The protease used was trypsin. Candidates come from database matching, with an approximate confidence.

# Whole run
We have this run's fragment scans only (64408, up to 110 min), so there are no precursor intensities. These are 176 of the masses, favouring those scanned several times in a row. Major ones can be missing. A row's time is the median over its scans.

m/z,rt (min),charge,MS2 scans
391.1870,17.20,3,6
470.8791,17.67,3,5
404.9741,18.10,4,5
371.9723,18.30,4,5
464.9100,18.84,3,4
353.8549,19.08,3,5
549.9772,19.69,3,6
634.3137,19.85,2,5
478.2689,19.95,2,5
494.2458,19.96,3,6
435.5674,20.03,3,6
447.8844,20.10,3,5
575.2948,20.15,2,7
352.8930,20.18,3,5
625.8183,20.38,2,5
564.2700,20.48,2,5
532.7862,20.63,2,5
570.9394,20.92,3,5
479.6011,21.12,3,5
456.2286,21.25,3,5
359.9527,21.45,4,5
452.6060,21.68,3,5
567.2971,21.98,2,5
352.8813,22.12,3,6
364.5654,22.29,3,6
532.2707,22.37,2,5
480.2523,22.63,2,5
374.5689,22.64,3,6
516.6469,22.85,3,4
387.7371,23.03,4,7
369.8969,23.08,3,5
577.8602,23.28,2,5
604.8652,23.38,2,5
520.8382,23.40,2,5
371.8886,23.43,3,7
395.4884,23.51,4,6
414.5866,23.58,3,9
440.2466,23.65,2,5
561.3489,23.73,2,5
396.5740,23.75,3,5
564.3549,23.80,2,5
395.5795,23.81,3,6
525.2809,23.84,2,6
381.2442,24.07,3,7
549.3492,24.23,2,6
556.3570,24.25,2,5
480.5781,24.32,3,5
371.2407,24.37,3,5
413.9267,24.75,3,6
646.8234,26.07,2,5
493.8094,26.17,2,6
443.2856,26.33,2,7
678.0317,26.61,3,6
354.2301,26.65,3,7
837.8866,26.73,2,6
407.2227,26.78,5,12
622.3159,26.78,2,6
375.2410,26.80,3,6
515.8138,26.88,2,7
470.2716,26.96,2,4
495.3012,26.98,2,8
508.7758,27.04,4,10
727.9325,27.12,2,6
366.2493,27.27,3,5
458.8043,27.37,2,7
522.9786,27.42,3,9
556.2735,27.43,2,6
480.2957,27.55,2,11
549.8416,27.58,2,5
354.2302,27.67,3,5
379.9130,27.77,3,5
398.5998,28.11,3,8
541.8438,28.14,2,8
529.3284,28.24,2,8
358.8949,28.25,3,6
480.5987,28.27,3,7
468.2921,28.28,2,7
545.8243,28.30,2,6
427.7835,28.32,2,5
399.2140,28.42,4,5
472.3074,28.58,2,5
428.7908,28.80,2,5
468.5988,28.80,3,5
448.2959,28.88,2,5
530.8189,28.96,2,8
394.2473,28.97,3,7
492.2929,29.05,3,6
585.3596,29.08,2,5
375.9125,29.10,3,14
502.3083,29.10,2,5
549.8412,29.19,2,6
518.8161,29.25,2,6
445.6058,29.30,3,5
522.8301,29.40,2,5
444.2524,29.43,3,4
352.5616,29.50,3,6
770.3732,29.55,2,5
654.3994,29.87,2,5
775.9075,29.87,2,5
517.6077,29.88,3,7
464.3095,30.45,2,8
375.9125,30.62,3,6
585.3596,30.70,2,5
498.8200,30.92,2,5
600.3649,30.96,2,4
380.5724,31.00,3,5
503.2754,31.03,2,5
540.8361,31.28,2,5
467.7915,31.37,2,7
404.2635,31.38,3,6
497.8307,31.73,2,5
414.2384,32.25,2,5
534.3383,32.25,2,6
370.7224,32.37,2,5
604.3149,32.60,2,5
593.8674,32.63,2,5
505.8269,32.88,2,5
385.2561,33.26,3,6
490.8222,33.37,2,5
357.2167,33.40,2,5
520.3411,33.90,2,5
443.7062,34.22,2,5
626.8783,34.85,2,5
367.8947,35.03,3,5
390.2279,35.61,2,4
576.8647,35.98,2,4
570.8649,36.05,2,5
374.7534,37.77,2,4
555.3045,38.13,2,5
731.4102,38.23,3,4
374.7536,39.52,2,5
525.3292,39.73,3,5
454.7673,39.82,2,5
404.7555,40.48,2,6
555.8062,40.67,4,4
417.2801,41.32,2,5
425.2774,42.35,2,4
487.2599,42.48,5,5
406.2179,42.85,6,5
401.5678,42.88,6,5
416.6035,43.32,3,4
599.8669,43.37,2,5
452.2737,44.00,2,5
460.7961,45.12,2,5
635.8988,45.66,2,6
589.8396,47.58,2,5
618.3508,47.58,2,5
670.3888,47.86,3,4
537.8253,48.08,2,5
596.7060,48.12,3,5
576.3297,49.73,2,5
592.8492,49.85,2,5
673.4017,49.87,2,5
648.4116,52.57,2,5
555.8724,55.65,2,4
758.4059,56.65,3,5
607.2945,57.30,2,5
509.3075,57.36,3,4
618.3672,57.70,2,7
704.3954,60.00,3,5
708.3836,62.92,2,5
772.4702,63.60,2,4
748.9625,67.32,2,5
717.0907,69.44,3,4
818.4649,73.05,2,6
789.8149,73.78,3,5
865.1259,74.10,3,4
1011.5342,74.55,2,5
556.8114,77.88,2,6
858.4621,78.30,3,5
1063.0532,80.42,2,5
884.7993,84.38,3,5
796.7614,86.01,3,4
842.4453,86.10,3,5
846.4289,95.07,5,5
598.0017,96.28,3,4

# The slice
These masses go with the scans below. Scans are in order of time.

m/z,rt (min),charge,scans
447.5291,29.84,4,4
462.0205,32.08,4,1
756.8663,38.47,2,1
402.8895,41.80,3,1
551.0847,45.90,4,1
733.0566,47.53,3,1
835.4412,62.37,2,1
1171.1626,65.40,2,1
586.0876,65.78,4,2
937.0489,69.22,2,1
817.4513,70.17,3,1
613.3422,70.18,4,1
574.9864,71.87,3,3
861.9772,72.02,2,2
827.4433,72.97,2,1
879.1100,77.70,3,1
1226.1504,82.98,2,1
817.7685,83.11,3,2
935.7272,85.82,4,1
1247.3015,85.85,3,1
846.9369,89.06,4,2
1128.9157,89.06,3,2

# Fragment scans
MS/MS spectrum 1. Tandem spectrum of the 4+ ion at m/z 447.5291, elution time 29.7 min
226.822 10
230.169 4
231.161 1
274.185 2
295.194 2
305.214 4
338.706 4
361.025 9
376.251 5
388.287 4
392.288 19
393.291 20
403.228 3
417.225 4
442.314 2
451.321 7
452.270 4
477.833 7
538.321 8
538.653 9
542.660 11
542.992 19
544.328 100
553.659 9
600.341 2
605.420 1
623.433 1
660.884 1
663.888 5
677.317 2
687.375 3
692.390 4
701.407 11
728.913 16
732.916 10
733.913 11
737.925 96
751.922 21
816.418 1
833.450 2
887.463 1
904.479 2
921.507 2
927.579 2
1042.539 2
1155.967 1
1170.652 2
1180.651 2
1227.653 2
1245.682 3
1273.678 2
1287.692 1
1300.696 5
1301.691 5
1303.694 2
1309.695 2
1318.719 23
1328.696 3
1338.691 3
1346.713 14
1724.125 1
Best match: [+304.2071]-RNEEAK[+304.2071]K[+304.2071] (90%)
Peak assignments: 451.321 [y1 +K[+304.2071]] | 442.314 [y2++ +K[+304.2071]] | 477.833 [y3++ +A] | 231.161 [b1++ +[+304.2071]-R] | 833.450 [b4 +NEE] | 417.225 [b4++] | 904.479 [b5 +A] | 687.375 [b3-NH3] | 816.418 [b4-NH3] | 305.214 [cleaved tag]

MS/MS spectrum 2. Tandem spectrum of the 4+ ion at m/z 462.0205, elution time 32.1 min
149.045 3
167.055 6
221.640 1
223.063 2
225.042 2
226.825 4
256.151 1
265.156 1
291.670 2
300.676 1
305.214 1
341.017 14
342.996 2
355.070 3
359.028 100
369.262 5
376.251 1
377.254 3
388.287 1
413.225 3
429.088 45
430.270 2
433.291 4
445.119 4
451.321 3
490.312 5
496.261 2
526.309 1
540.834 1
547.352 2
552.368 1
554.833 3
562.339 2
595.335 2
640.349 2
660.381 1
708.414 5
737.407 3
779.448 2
Best match: [+304.2071]-K[+304.2071]QNEPNIHTR (90%)
Peak assignments: 413.225 [y3 +HTR] | 526.309 [y4 +I] | 640.349 [y5 +N] | 737.407 [y6 +P] | 369.262 [b1++ +[+304.2071]-K[+304.2071]] | 433.291 [b2++ +Q] | 490.312 [b3++ +N] | 554.833 [b4++ +E] | 660.381 [b6++ +PN] | 708.414 [b7-NH3++] | 305.214 [cleaved tag]

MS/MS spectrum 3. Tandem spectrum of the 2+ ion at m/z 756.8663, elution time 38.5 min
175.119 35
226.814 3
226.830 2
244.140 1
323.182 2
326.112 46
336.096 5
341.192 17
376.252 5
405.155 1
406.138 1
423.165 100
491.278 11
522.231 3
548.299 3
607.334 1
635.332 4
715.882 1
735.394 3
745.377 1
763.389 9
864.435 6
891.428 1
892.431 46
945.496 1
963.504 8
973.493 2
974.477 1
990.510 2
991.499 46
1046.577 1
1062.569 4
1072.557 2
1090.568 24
Best match: [+304.2071]-ADGSQEVVPC[+47.9847]R (90%)
Peak assignments: 175.119 [y1 +R] | 326.112 [y2 +C[+47.9847]] | 423.165 [y3 +P] | 522.231 [y4 +V] | 376.252 [b1 +[+304.2071]-A] | 491.278 [b2 +D] | 548.299 [b3 +G] | 635.332 [b4 +S] | 763.389 [b5 +Q] | 892.431 [b6 +E] | 991.499 [b7 +V] | 1090.568 [b8 +V] | 405.155 [y3-H2O] | 406.138 [y3-NH3] | 745.377 [b5-H2O] | 973.493 [b7-H2O] | 974.477 [b7-NH3] | 1072.557 [b8-H2O] | 607.334 [a4] | 735.394 [a5] | 864.435 [a6] | 963.504 [a7] | 1062.569 [a8]

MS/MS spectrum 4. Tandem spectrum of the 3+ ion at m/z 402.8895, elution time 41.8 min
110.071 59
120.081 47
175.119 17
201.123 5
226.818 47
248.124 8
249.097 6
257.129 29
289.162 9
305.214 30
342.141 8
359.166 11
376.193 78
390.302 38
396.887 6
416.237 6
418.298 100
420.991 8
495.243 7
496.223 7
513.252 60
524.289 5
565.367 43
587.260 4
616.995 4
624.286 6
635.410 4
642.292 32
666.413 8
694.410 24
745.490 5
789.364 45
Best match: [+304.2071]-IFEHSNR (99%)
Peak assignments: 175.119 [y1 +R] | 289.162 [y2 +N] | 376.193 [y3 +S] | 513.252 [y4 +H] | 257.129 [y4++] | 642.292 [y5 +E] | 789.364 [y6 +F] | 418.298 [b1 +[+304.2071]-I] | 565.367 [b2 +F] | 694.410 [b3 +E] | 416.237 [b4++ +H] | 359.166 [y3-NH3] | 495.243 [y4-H2O] | 496.223 [y4-NH3] | 248.124 [y4-H2O++] | 624.286 [y5-H2O] | 390.302 [a1] | 666.413 [a3] | 396.887 [precursor-H2O+++] | 110.071 [imm H] | 120.081 [imm F] | 305.214 [cleaved tag]

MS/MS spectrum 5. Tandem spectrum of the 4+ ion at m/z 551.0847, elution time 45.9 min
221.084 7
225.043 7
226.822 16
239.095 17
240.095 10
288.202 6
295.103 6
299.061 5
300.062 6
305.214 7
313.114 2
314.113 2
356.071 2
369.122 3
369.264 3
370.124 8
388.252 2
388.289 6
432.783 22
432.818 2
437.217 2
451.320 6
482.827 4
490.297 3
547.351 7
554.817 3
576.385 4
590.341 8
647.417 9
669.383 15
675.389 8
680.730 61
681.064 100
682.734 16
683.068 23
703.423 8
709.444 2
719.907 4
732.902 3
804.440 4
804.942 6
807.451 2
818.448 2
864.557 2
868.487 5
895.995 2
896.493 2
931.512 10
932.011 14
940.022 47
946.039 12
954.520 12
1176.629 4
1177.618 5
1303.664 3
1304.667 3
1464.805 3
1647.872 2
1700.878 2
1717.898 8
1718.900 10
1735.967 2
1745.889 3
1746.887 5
Best match: [+304.2071]-K[+304.2071]GGLEEDTVGRK[+304.2071] (90%)
Peak assignments: 451.320 [y1 +K[+304.2071]] | 864.557 [y5] | 432.783 [y5++] | 490.297 [y6++ +D] | 554.817 [y7++ +E] | 1464.805 [y11] | 732.902 [y11++] | 369.264 [b1++ +[+304.2071]-K[+304.2071]] | 482.827 [b4++ +GGL] | 547.351 [b5++ +E] | 669.383 [b7++ +ED] | 719.907 [b8++ +T] | 647.417 [y3-NH3] | 305.214 [cleaved tag]

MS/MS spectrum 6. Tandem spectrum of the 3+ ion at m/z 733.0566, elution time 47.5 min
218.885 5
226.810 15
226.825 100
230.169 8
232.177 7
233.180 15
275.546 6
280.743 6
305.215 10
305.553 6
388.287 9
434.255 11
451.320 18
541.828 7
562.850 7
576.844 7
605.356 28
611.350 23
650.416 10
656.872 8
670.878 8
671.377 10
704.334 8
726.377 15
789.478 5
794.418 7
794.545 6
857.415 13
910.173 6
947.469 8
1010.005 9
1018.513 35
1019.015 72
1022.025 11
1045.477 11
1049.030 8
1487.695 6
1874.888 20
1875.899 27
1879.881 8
Best match: [+304.2071]-EK[+304.2071]TNAGMMDC[+57.0215]K[+304.2071] (99%)
Peak assignments: 451.320 [y1 +K[+304.2071]] | 611.350 [y2 +C[+57.0215]] | 726.377 [y3 +D] | 857.415 [y4 +M] | 1045.477 [y6 +GM] | 434.255 [b1 +[+304.2071]-E] | 576.844 [b5++] | 605.356 [b6++ +G] | 670.878 [b7++ +M] | 305.215 [cleaved tag] | 671.377 [b7++ M+1]

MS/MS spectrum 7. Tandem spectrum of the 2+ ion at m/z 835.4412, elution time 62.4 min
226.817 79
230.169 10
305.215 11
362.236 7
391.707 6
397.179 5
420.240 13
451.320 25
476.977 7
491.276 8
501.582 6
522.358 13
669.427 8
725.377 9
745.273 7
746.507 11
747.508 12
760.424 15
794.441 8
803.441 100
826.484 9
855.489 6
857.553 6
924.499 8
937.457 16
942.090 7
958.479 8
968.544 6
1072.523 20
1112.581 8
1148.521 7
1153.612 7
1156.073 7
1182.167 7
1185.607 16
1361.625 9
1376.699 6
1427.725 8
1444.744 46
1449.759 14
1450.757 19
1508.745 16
Best match: [+304.2071]-GEFSM[+15.9949]EFAK[+304.2071] (90%)
Peak assignments: 451.320 [y1 +K[+304.2071]] | 522.358 [y2 +A] | 669.427 [y3 +F] | 362.236 [b1 +[+304.2071]-G] | 491.276 [b2 +E] | 725.377 [b4 +FS] | 1148.521 [b7 +M[+15.9949]EF] | 937.457 [b6-CH4SO] | 803.441 [precursor-CH4SO++] | 305.215 [cleaved tag]

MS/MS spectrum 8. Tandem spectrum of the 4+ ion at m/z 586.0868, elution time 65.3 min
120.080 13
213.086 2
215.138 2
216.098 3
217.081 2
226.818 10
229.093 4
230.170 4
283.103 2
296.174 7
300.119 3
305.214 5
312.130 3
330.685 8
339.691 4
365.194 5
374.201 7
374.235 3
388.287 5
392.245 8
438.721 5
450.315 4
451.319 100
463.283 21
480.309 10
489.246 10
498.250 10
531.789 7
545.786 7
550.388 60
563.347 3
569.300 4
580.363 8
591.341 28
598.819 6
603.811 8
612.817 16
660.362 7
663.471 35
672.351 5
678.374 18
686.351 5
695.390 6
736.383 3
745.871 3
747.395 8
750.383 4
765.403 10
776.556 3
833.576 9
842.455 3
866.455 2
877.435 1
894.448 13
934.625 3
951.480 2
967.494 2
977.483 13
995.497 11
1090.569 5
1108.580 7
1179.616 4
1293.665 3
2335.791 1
Best match: [+304.2071]-SAQSSETIANNTGILVK[+304.2071] (99%)
Peak assignments: 451.319 [y1 +K[+304.2071]] | 550.388 [y2 +V] | 663.471 [y3 +L] | 776.556 [y4 +I] | 833.576 [y5 +G] | 934.625 [y6 +T] | 392.245 [b1 +[+304.2071]-S] | 463.283 [b2 +A] | 591.341 [b3 +Q] | 678.374 [b4 +S] | 765.403 [b5 +S] | 894.448 [b6 +E] | 995.497 [b7 +T] | 1108.580 [b8 +I] | 1179.616 [b9 +A] | 1293.665 [b10 +N] | 660.362 [b4-H2O] | 747.395 [b5-H2O] | 977.483 [b7-H2O] | 1090.569 [b8-H2O] | 563.347 [a3] | 866.455 [a6] | 967.494 [a7] | 215.138 [int(TI)] | 216.098 [int(QS)] | 217.081 [int(SE)] | 229.093 [int(NN)] | 305.214 [cleaved tag]

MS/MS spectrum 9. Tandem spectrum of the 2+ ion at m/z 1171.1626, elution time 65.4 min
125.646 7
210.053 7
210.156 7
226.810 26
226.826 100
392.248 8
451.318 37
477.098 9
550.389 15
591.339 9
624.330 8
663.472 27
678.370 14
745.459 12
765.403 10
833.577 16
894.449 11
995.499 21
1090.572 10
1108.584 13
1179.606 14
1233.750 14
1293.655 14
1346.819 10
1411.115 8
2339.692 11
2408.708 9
The same neutral mass as scan 8, at another charge and at about the same time. Recurring here: that scan's b7, b8, b9, b10, y1, y2, y3 and y5.
Best match: [+304.2071]-SAQSSETIANNTGILVK[+304.2071] (99%)
Peak assignments: 451.318 [y1 +K[+304.2071]] | 550.389 [y2 +V] | 663.472 [y3 +L] | 833.577 [y5 +GI] | 1233.750 [y9] | 1346.819 [y10 +I] | 392.248 [b1 +[+304.2071]-S] | 591.339 [b3 +AQ] | 678.370 [b4 +S] | 765.403 [b5 +S] | 894.449 [b6 +E] | 995.499 [b7 +T] | 1108.584 [b8 +I] | 1179.606 [b9 +A] | 1293.655 [b10 +N] | 1090.572 [b8-H2O]

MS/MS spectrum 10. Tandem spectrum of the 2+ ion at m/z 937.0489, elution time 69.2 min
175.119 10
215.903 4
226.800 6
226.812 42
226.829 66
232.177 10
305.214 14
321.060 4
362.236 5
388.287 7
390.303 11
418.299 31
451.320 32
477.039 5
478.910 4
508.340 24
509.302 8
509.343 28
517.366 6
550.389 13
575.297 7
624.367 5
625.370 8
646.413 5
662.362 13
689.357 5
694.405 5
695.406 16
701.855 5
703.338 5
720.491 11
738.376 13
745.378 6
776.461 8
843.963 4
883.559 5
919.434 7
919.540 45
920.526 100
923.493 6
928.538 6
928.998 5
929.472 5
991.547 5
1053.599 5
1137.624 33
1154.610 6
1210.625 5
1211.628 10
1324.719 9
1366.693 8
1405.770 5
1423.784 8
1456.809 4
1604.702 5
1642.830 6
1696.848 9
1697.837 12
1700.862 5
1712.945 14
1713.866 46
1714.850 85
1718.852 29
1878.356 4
Best match: [+304.2071]-IVEENTYGIVK[+304.2071] (90%)
Peak assignments: 451.320 [y1 +K[+304.2071]] | 550.389 [y2 +V] | 720.491 [y4 +GI] | 883.559 [y5 +Y] | 418.299 [b1 +[+304.2071]-I] | 517.366 [b2 +V] | 646.413 [b3 +E] | 1210.625 [b8] | 390.303 [a1] | 928.538 [precursor-NH3++] | 305.214 [cleaved tag]
Likely also present: [+304.2071]-GFGGDTLNTSVYIAR (2+, m/z 938.00): 175.119 [y1] | 509.302 [b2] | 738.376 [b5] | 923.493 [y8] | 1137.624 [y10] | 1366.693 [y13]

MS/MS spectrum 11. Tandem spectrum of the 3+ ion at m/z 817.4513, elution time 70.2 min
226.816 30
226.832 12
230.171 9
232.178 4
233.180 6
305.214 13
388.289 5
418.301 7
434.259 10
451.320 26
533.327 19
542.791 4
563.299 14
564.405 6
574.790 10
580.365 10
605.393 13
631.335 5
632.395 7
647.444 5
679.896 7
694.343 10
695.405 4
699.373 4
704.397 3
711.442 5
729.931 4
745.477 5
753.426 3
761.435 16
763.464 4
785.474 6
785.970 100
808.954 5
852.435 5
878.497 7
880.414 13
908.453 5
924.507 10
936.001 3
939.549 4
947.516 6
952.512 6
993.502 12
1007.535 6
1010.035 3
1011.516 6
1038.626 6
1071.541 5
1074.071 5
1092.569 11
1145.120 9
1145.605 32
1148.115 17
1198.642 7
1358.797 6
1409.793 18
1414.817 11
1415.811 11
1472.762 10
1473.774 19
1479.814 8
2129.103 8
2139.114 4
Best match: [+304.2071]-EEMWLVGSSK[+304.2071]DEK[+304.2071] (99%)
Peak assignments: 451.320 [y1 +K[+304.2071]] | 580.365 [y2 +E] | 1358.797 [y7] | 679.896 [y7++] | 785.970 [y9++ +LV] | 434.259 [b1 +[+304.2071]-E] | 563.299 [b2 +E] | 694.343 [b3 +M] | 880.414 [b4 +W] | 993.502 [b5 +L] | 1092.569 [b6 +V] | 878.497 [b10++] | 936.001 [b11++ +D] | 305.214 [cleaved tag]

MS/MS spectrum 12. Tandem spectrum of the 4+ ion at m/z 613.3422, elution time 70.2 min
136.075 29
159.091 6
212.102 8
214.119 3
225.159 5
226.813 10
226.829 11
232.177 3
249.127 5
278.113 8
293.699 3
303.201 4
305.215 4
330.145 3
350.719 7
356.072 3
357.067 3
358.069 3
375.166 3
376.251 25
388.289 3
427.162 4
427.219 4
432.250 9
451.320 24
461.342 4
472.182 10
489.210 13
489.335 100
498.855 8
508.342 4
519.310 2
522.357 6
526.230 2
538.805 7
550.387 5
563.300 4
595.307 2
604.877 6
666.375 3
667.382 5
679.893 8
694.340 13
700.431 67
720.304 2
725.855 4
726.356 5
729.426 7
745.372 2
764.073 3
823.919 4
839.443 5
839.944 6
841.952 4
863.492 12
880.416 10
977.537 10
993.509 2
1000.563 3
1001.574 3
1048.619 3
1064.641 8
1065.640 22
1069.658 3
The same neutral mass as scan 11, at another charge and at about the same time. The peaks in common include scan 11's b2, b3, b4, b5, y1 and y7++.
Best match: [+304.2071]-EEMWLVGSSK[+304.2071]DEK[+304.2071] (90%)
Peak assignments: 451.320 [y1 +K[+304.2071]] | 679.893 [y7++] | 729.426 [y8++ +V] | 563.300 [b2 +[+304.2071]-EE] | 694.340 [b3 +M] | 880.416 [b4 +W] | 993.509 [b5 +L] | 159.091 [imm W] | 305.215 [cleaved tag]

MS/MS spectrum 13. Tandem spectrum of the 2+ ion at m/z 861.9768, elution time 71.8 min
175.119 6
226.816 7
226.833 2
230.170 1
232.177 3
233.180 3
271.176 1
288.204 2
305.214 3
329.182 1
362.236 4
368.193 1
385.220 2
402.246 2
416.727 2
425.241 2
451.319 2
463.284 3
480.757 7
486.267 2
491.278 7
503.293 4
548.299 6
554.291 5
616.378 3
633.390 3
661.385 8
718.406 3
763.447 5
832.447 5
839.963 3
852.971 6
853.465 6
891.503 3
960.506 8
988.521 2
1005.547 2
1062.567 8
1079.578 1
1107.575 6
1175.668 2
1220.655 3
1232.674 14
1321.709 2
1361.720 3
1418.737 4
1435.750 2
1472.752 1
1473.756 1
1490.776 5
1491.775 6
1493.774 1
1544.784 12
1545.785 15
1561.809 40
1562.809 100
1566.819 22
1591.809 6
Best match: [+304.2071]-GEGLGNQFLTNIR (99%)
Peak assignments: 175.119 [y1 +R] | 288.204 [y2 +I] | 402.246 [y3 +N] | 503.293 [y4 +T] | 616.378 [y5 +L] | 763.447 [y6 +F] | 891.503 [y7 +Q] | 1005.547 [y8 +N] | 1062.567 [y9 +G] | 1232.674 [y11 +GL] | 1361.720 [y12 +E] | 362.236 [b1 +[+304.2071]-G] | 491.278 [b2 +E] | 548.299 [b3 +G] | 661.385 [b4 +L] | 718.406 [b5 +G] | 832.447 [b6 +N] | 960.506 [b7 +Q] | 1107.575 [b8 +F] | 1220.655 [b9 +L] | 1321.709 [b10 +T] | 1435.750 [b11 +N] | 271.176 [y2-NH3] | 385.220 [y3-NH3] | 486.267 [y4-NH3] | 988.521 [y8-NH3] | 463.284 [a2] | 633.390 [a4] | 1079.578 [a8] | 852.971 [precursor-H2O++] | 853.465 [precursor-NH3++] | 329.182 [int(LTN)] | 305.214 [cleaved tag]

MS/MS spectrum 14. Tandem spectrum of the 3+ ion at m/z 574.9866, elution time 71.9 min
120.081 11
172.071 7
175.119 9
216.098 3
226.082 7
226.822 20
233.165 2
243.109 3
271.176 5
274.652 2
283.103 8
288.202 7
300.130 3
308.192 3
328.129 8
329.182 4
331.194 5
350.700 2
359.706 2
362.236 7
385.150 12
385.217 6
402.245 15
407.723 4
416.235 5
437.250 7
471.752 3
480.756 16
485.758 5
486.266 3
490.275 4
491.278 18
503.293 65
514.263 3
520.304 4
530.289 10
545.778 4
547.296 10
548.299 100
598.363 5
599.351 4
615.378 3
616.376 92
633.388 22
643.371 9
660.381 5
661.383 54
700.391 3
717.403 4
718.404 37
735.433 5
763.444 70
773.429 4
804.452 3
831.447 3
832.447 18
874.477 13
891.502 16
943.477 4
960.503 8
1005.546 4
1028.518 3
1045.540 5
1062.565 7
The same neutral mass as scan 13, in a different charge state and at about the same time. Recurring here: that scan's y2, y3, y4, y5, y6, y7, y8 and y9.
Best match: [+304.2071]-GEGLGNQFLTNIR (99%)
Peak assignments: 175.119 [y1 +R] | 288.202 [y2 +I] | 402.245 [y3 +N] | 503.293 [y4 +T] | 616.376 [y5 +L] | 763.444 [y6 +F] | 891.502 [y7 +Q] | 1005.546 [y8 +N] | 1062.565 [y9 +G] | 362.236 [b1 +[+304.2071]-G] | 491.278 [b2 +E] | 548.299 [b3 +G] | 661.383 [b4 +L] | 718.404 [b5 +G] | 832.447 [b6 +N] | 960.503 [b7 +Q] | 271.176 [y2-NH3] | 385.217 [y3-NH3] | 486.266 [y4-NH3] | 598.363 [y5-H2O] | 599.351 [y5-NH3] | 874.477 [y7-NH3] | 437.250 [y7-H2O++] | 1045.540 [y9-NH3] | 530.289 [b3-H2O] | 643.371 [b4-H2O] | 700.391 [b5-H2O] | 943.477 [b7-NH3] | 520.304 [a3] | 633.388 [a4] | 804.452 [a6] | 172.071 [int(GN)] | 216.098 [int(TN)] | 243.109 [int(NQ)] | 300.130 [int(GNQ)] | 329.182 [int(LTN)] | 120.081 [imm F]

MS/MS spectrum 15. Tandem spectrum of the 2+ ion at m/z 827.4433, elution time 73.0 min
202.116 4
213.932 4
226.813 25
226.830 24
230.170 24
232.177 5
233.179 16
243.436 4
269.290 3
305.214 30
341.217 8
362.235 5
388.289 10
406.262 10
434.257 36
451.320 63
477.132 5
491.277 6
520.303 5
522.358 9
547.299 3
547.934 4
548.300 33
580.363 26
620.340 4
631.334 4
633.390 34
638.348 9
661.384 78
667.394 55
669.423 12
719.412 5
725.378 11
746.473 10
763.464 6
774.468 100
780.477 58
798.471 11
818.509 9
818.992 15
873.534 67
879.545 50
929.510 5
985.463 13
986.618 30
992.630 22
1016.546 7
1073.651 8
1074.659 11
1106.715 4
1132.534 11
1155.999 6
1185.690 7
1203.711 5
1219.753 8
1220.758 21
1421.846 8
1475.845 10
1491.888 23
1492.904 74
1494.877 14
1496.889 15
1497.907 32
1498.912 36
Against scan 7, this peptide measures about 16.00 Da lighter. The peaks in common include scan 7's b1, b2, b4, y1, y2 and y3. Moved by the same mass: that scan's b7 to 1132.534.
Best match: [+304.2071]-GEFSMEFAK[+304.2071] (90%)
Peak assignments: 451.320 [y1 +K[+304.2071]] | 522.358 [y2 +A] | 669.423 [y3 +F] | 798.471 [y4 +E] | 929.510 [y5 +M] | 1016.546 [y6 +S] | 362.235 [b1 +[+304.2071]-G] | 491.277 [b2 +E] | 638.348 [b3 +F] | 725.378 [b4 +S] | 985.463 [b6 +ME] | 1132.534 [b7 +F] | 620.340 [b3-H2O] | 305.214 [cleaved tag]
Likely also present: [+304.2071]-ENLIVLSEK[+304.2071] (2+, m/z 827.01): 548.300 [b2] | 580.363 [y2] | 661.384 [b3] | 667.394 [y3] | 774.468 [b4] | 780.477 [y4] | 873.534 [b5] | 879.545 [y5] | 986.618 [b6] | 992.630 [y6] | 1073.651 [b7] | 1219.753 [y8]

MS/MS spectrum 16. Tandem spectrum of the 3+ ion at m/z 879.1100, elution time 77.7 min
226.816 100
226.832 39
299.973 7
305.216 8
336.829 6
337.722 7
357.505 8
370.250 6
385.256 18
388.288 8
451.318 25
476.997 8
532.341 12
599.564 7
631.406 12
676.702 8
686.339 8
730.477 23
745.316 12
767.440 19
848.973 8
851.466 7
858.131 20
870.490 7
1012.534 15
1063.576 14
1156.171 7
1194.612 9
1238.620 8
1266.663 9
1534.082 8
Best match: [+304.2071]-VQVVMSDMAPNM[+15.9949]SGTPAVDIPR (80%); or [+304.2071]-VQVVMSDM[+15.9949]APNMSGTPAVDIPR (10%)
Localization is not certain.
Peak assignments for the first candidate: 385.256 [y3 +IPR] | 767.440 [y7] | 1012.534 [y10 +SGT] | 532.341 [b2 +[+304.2071]-VQ] | 631.406 [b3 +V] | 730.477 [b4 +V] | 1063.576 [b7 +MSD] | 1194.612 [b8 +M] | 851.466 [y8-NH3] | 305.216 [cleaved tag]

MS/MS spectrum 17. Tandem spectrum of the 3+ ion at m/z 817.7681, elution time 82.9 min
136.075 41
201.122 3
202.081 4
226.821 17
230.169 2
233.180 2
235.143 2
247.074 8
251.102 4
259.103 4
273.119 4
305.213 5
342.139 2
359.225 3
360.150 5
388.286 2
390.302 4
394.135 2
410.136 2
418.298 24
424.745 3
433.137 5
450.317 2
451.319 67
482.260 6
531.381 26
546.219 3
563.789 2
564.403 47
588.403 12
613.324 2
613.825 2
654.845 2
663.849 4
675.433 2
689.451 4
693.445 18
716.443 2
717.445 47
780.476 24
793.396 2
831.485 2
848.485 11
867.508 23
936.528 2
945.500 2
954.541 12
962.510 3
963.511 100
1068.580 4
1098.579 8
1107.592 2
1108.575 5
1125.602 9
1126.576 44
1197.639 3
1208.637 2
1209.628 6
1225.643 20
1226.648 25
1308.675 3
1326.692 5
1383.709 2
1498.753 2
Best match: [+304.2071]-LLGEMDYVTGNSSSELK[+304.2071] (99%)
Peak assignments: 451.319 [y1 +K[+304.2071]] | 564.403 [y2 +L] | 693.445 [y3 +E] | 780.476 [y4 +S] | 867.508 [y5 +S] | 954.541 [y6 +S] | 1068.580 [y7 +N] | 1125.602 [y8 +G] | 1226.648 [y9 +T] | 613.825 [y9++] | 418.298 [b1 +[+304.2071]-L] | 531.381 [b2 +L] | 588.403 [b3 +G] | 717.445 [b4 +E] | 848.485 [b5 +M] | 963.511 [b6 +D] | 1126.576 [b7 +Y] | 1225.643 [b8 +V] | 1326.692 [b9 +T] | 1383.709 [b10 +G] | 675.433 [y3-H2O] | 936.528 [y6-H2O] | 1107.592 [y8-H2O] | 1208.637 [y9-H2O] | 1209.628 [y9-NH3] | 654.845 [y10-NH3++] | 793.396 [y12-H2O++] | 945.500 [b6-H2O] | 1308.675 [b9-H2O] | 390.302 [a1] | 689.451 [a4] | 1098.579 [a7] | 201.122 [int(VT)] | 202.081 [int(NS)] | 247.074 [int(MD)] | 259.103 [int(GNS)] | 273.119 [int(TGN)] | 360.150 [int(TGNS)] | 410.136 [int(MDY)] | 433.137 [int(GEMD)] | 136.075 [imm Y] | 305.213 [cleaved tag]

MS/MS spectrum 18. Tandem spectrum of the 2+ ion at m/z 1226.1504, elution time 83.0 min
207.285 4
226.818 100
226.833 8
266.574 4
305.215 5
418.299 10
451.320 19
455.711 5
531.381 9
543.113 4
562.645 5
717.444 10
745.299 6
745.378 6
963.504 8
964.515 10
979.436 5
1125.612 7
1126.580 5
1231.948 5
Same neutral mass as scan 17, in a different charge state and at about the same time. The peaks in common include that scan's b1, b2, b4, b6, b7, y1 and y8.
Best match: [+304.2071]-LLGEMDYVTGNSSSELK[+304.2071] (90%)
Peak assignments: 451.320 [y1 +K[+304.2071]] | 1125.612 [y8] | 418.299 [b1 +[+304.2071]-L] | 531.381 [b2 +L] | 717.444 [b4 +GE] | 963.504 [b6 +MD] | 1126.580 [b7 +Y] | 305.215 [cleaved tag] | 964.515 [b6 M+1]

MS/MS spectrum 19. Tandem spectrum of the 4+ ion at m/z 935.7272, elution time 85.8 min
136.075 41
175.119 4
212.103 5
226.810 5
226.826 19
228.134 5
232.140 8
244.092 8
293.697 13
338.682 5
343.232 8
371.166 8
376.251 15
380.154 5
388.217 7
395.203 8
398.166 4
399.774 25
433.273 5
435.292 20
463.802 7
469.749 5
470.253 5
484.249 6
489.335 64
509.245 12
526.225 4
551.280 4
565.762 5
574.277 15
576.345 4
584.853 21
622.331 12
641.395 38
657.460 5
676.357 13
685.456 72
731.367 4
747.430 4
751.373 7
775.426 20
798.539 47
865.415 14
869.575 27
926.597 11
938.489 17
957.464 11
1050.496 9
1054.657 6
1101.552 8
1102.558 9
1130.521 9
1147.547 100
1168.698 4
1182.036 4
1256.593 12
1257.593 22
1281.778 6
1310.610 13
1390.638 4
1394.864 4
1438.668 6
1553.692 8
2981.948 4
Best match: [+304.2071]-AIPVIAGQNLIEQGTYDVDQYPNANELNYGR (99%)
Peak assignments: 175.119 [y1 +R] | 232.140 [y2 +G] | 395.203 [y3 +Y] | 509.245 [y4 +N] | 622.331 [y5 +L] | 751.373 [y6 +E] | 865.415 [y7 +N] | 1050.496 [y9 +NA] | 1147.547 [y10 +P] | 574.277 [y10++] | 1310.610 [y11 +Y] | 1438.668 [y12 +Q] | 1553.692 [y13 +D] | 376.251 [b1 +[+304.2071]-A] | 489.335 [b2 +I] | 685.456 [b4 +PV] | 798.539 [b5 +I] | 869.575 [b6 +A] | 926.597 [b7 +G] | 1054.657 [b8 +Q] | 1168.698 [b9 +N] | 1281.778 [b10 +L] | 1394.864 [b11 +I] | 1130.521 [y10-NH3] | 565.762 [y10-NH3++] | 657.460 [a4] | 212.103 [int(PN)] | 228.134 [int(NL)] | 244.092 [int(DQ)] | 371.166 [int(AGQN)] | 526.225 [int(PNANE)] | 136.075 [imm Y]
Likely also present: [+304.2071]-QENVYYYITTLNENYHMPAMPEGAEEGIR (4+, m/z 934.94): 676.357 [b3] | 731.367 [y7] | 775.426 [b4] | 938.489 [b5] | 957.464 [y9] | 1101.552 [b6] | 1256.593 [y12]

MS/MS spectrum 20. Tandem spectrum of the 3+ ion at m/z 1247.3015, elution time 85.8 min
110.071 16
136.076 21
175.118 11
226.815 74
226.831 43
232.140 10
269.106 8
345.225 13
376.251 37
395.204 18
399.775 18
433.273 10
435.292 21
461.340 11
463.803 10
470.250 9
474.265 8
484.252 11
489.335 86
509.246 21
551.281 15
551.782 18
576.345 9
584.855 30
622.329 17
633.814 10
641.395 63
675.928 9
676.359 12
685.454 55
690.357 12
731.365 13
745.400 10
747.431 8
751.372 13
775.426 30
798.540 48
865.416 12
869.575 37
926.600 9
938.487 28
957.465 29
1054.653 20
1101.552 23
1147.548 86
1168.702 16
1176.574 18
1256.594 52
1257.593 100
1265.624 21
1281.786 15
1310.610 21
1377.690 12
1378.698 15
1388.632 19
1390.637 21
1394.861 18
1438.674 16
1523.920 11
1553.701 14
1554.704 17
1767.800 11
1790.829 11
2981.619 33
The same neutral mass as scan 19, in a different charge state and at about the same time. The peaks in common include scan 19's y4, y5, y6, y7, y10, y11, y12 and y13.
Best match: [+304.2071]-AIPVIAGQNLIEQGTYDVDQYPNANELNYGR (99%)
Peak assignments: 175.118 [y1 +R] | 232.140 [y2 +G] | 395.204 [y3 +Y] | 509.246 [y4 +N] | 622.329 [y5 +L] | 751.372 [y6 +E] | 865.416 [y7 +N] | 1147.548 [y10 +PNA] | 1310.610 [y11 +Y] | 1438.674 [y12 +Q] | 1553.701 [y13 +D] | 1767.800 [y15 +DV] | 376.251 [b1 +[+304.2071]-A] | 489.335 [b2 +I] | 685.454 [b4 +PV] | 798.540 [b5 +I] | 869.575 [b6 +A] | 926.600 [b7 +G] | 1054.653 [b8 +Q] | 1168.702 [b9 +N] | 1281.786 [b10 +L] | 1394.861 [b11 +I] | 1523.920 [b12 +E] | 461.340 [a2] | 136.076 [imm Y] | 1554.704 [y13 M+1]
Likely also present: [+304.2071]-QENVYYYITTLNENYHMPAMPEGAEEGIR (3+, m/z 1246.26): 345.225 [y3] | 474.265 [y4] | 676.359 [b3] | 731.365 [y7] | 775.426 [b4] | 938.487 [b5] | 957.465 [y9] | 1101.552 [b6] | 1256.594 [y12]

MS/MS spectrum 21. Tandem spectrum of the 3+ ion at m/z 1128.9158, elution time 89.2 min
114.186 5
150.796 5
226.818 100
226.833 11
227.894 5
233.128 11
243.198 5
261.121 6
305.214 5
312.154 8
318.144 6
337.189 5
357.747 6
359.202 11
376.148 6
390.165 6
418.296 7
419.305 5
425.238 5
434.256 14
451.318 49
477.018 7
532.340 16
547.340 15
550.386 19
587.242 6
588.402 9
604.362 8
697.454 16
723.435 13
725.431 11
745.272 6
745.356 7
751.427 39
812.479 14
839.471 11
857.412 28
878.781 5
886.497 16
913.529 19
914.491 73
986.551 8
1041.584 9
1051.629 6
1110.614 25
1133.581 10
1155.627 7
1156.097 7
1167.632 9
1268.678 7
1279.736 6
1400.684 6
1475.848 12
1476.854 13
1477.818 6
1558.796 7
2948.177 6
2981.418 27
Best match: [+304.2071]-EIGFYPVGTGPYELDTWNQTDFVK[+304.2071] (99%)
Peak assignments: 451.318 [y1 +K[+304.2071]] | 550.386 [y2 +V] | 697.454 [y3 +F] | 812.479 [y4 +D] | 913.529 [y5 +T] | 1041.584 [y6 +Q] | 1155.627 [y7 +N] | 434.256 [b1 +[+304.2071]-E] | 547.340 [b2 +I] | 604.362 [b3 +G] | 751.427 [b4 +F] | 914.491 [b5 +Y] | 1110.614 [b7 +PV] | 1167.632 [b8 +G] | 1268.678 [b9 +T] | 723.435 [a4] | 886.497 [a5] | 233.128 [int(YP-CO)] | 261.121 [int(YP)] | 318.144 [int(GPY)] | 390.165 [int(PYE)] | 305.214 [cleaved tag]
Likely also present: [+304.2071]-INPIEDM[+15.9949]PYDENGTPVDIVLNPLGVPSR (3+, m/z 1128.92): 359.202 [y3] | 532.340 [b2] | 725.431 [y7] | 839.471 [y8] | 1133.581 [b7] | 1279.736 [y12] | 1475.848 [y14]

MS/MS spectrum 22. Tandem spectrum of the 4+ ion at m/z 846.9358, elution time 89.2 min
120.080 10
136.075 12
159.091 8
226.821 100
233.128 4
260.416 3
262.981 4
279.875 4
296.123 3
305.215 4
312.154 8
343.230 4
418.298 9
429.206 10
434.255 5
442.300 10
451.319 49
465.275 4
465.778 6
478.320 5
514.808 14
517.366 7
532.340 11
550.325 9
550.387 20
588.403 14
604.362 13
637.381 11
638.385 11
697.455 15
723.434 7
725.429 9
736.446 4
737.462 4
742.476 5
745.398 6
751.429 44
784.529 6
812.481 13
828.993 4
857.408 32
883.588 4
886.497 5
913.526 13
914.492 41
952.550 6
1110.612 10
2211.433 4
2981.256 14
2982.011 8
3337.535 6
Same neutral mass as scan 21, in a different charge state and at about the same time. Shared peaks include scan 21's b4, b5, b7, y1, y2, y3, y4 and y5.
Best match: [+304.2071]-EIGFYPVGTGPYELDTWNQTDFVK[+304.2071] (90%)
Peak assignments: 451.319 [y1 +K[+304.2071]] | 550.387 [y2 +V] | 697.455 [y3 +F] | 812.481 [y4 +D] | 913.526 [y5 +T] | 434.255 [b1 +[+304.2071]-E] | 604.362 [b3 +IG] | 751.429 [b4 +F] | 914.492 [b5 +Y] | 1110.612 [b7 +PV] | 723.434 [a4] | 886.497 [a5] | 120.080 [imm F] | 136.075 [imm Y] | 159.091 [imm W] | 305.215 [cleaved tag]

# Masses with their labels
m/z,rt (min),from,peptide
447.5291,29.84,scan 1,[+304.2071]-RNEEAK[+304.2071]K[+304.2071]
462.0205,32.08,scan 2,[+304.2071]-K[+304.2071]QNEPNIHTR
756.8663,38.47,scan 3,[+304.2071]-ADGSQEVVPC[+47.9847]R
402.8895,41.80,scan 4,[+304.2071]-IFEHSNR
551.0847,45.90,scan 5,[+304.2071]-K[+304.2071]GGLEEDTVGRK[+304.2071]
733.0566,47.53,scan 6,[+304.2071]-EK[+304.2071]TNAGMMDC[+57.0215]K[+304.2071]
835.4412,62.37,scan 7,[+304.2071]-GEFSM[+15.9949]EFAK[+304.2071]
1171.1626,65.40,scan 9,[+304.2071]-SAQSSETIANNTGILVK[+304.2071]
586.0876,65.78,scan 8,[+304.2071]-SAQSSETIANNTGILVK[+304.2071]
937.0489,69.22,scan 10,[+304.2071]-IVEENTYGIVK[+304.2071]
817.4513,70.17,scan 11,[+304.2071]-EEMWLVGSSK[+304.2071]DEK[+304.2071]
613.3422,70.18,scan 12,[+304.2071]-EEMWLVGSSK[+304.2071]DEK[+304.2071]
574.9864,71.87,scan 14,[+304.2071]-GEGLGNQFLTNIR
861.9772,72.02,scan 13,[+304.2071]-GEGLGNQFLTNIR
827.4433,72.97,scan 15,[+304.2071]-GEFSMEFAK[+304.2071]
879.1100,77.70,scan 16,[+304.2071]-VQVVMSDMAPNM[+15.9949]SGTPAVDIPR (site uncertain)
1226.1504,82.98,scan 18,[+304.2071]-LLGEMDYVTGNSSSELK[+304.2071]
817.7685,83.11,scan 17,[+304.2071]-LLGEMDYVTGNSSSELK[+304.2071]
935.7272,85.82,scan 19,[+304.2071]-AIPVIAGQNLIEQGTYDVDQYPNANELNYGR
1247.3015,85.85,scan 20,[+304.2071]-AIPVIAGQNLIEQGTYDVDQYPNANELNYGR
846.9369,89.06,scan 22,[+304.2071]-EIGFYPVGTGPYELDTWNQTDFVK[+304.2071]
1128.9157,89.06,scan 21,[+304.2071]-EIGFYPVGTGPYELDTWNQTDFVK[+304.2071]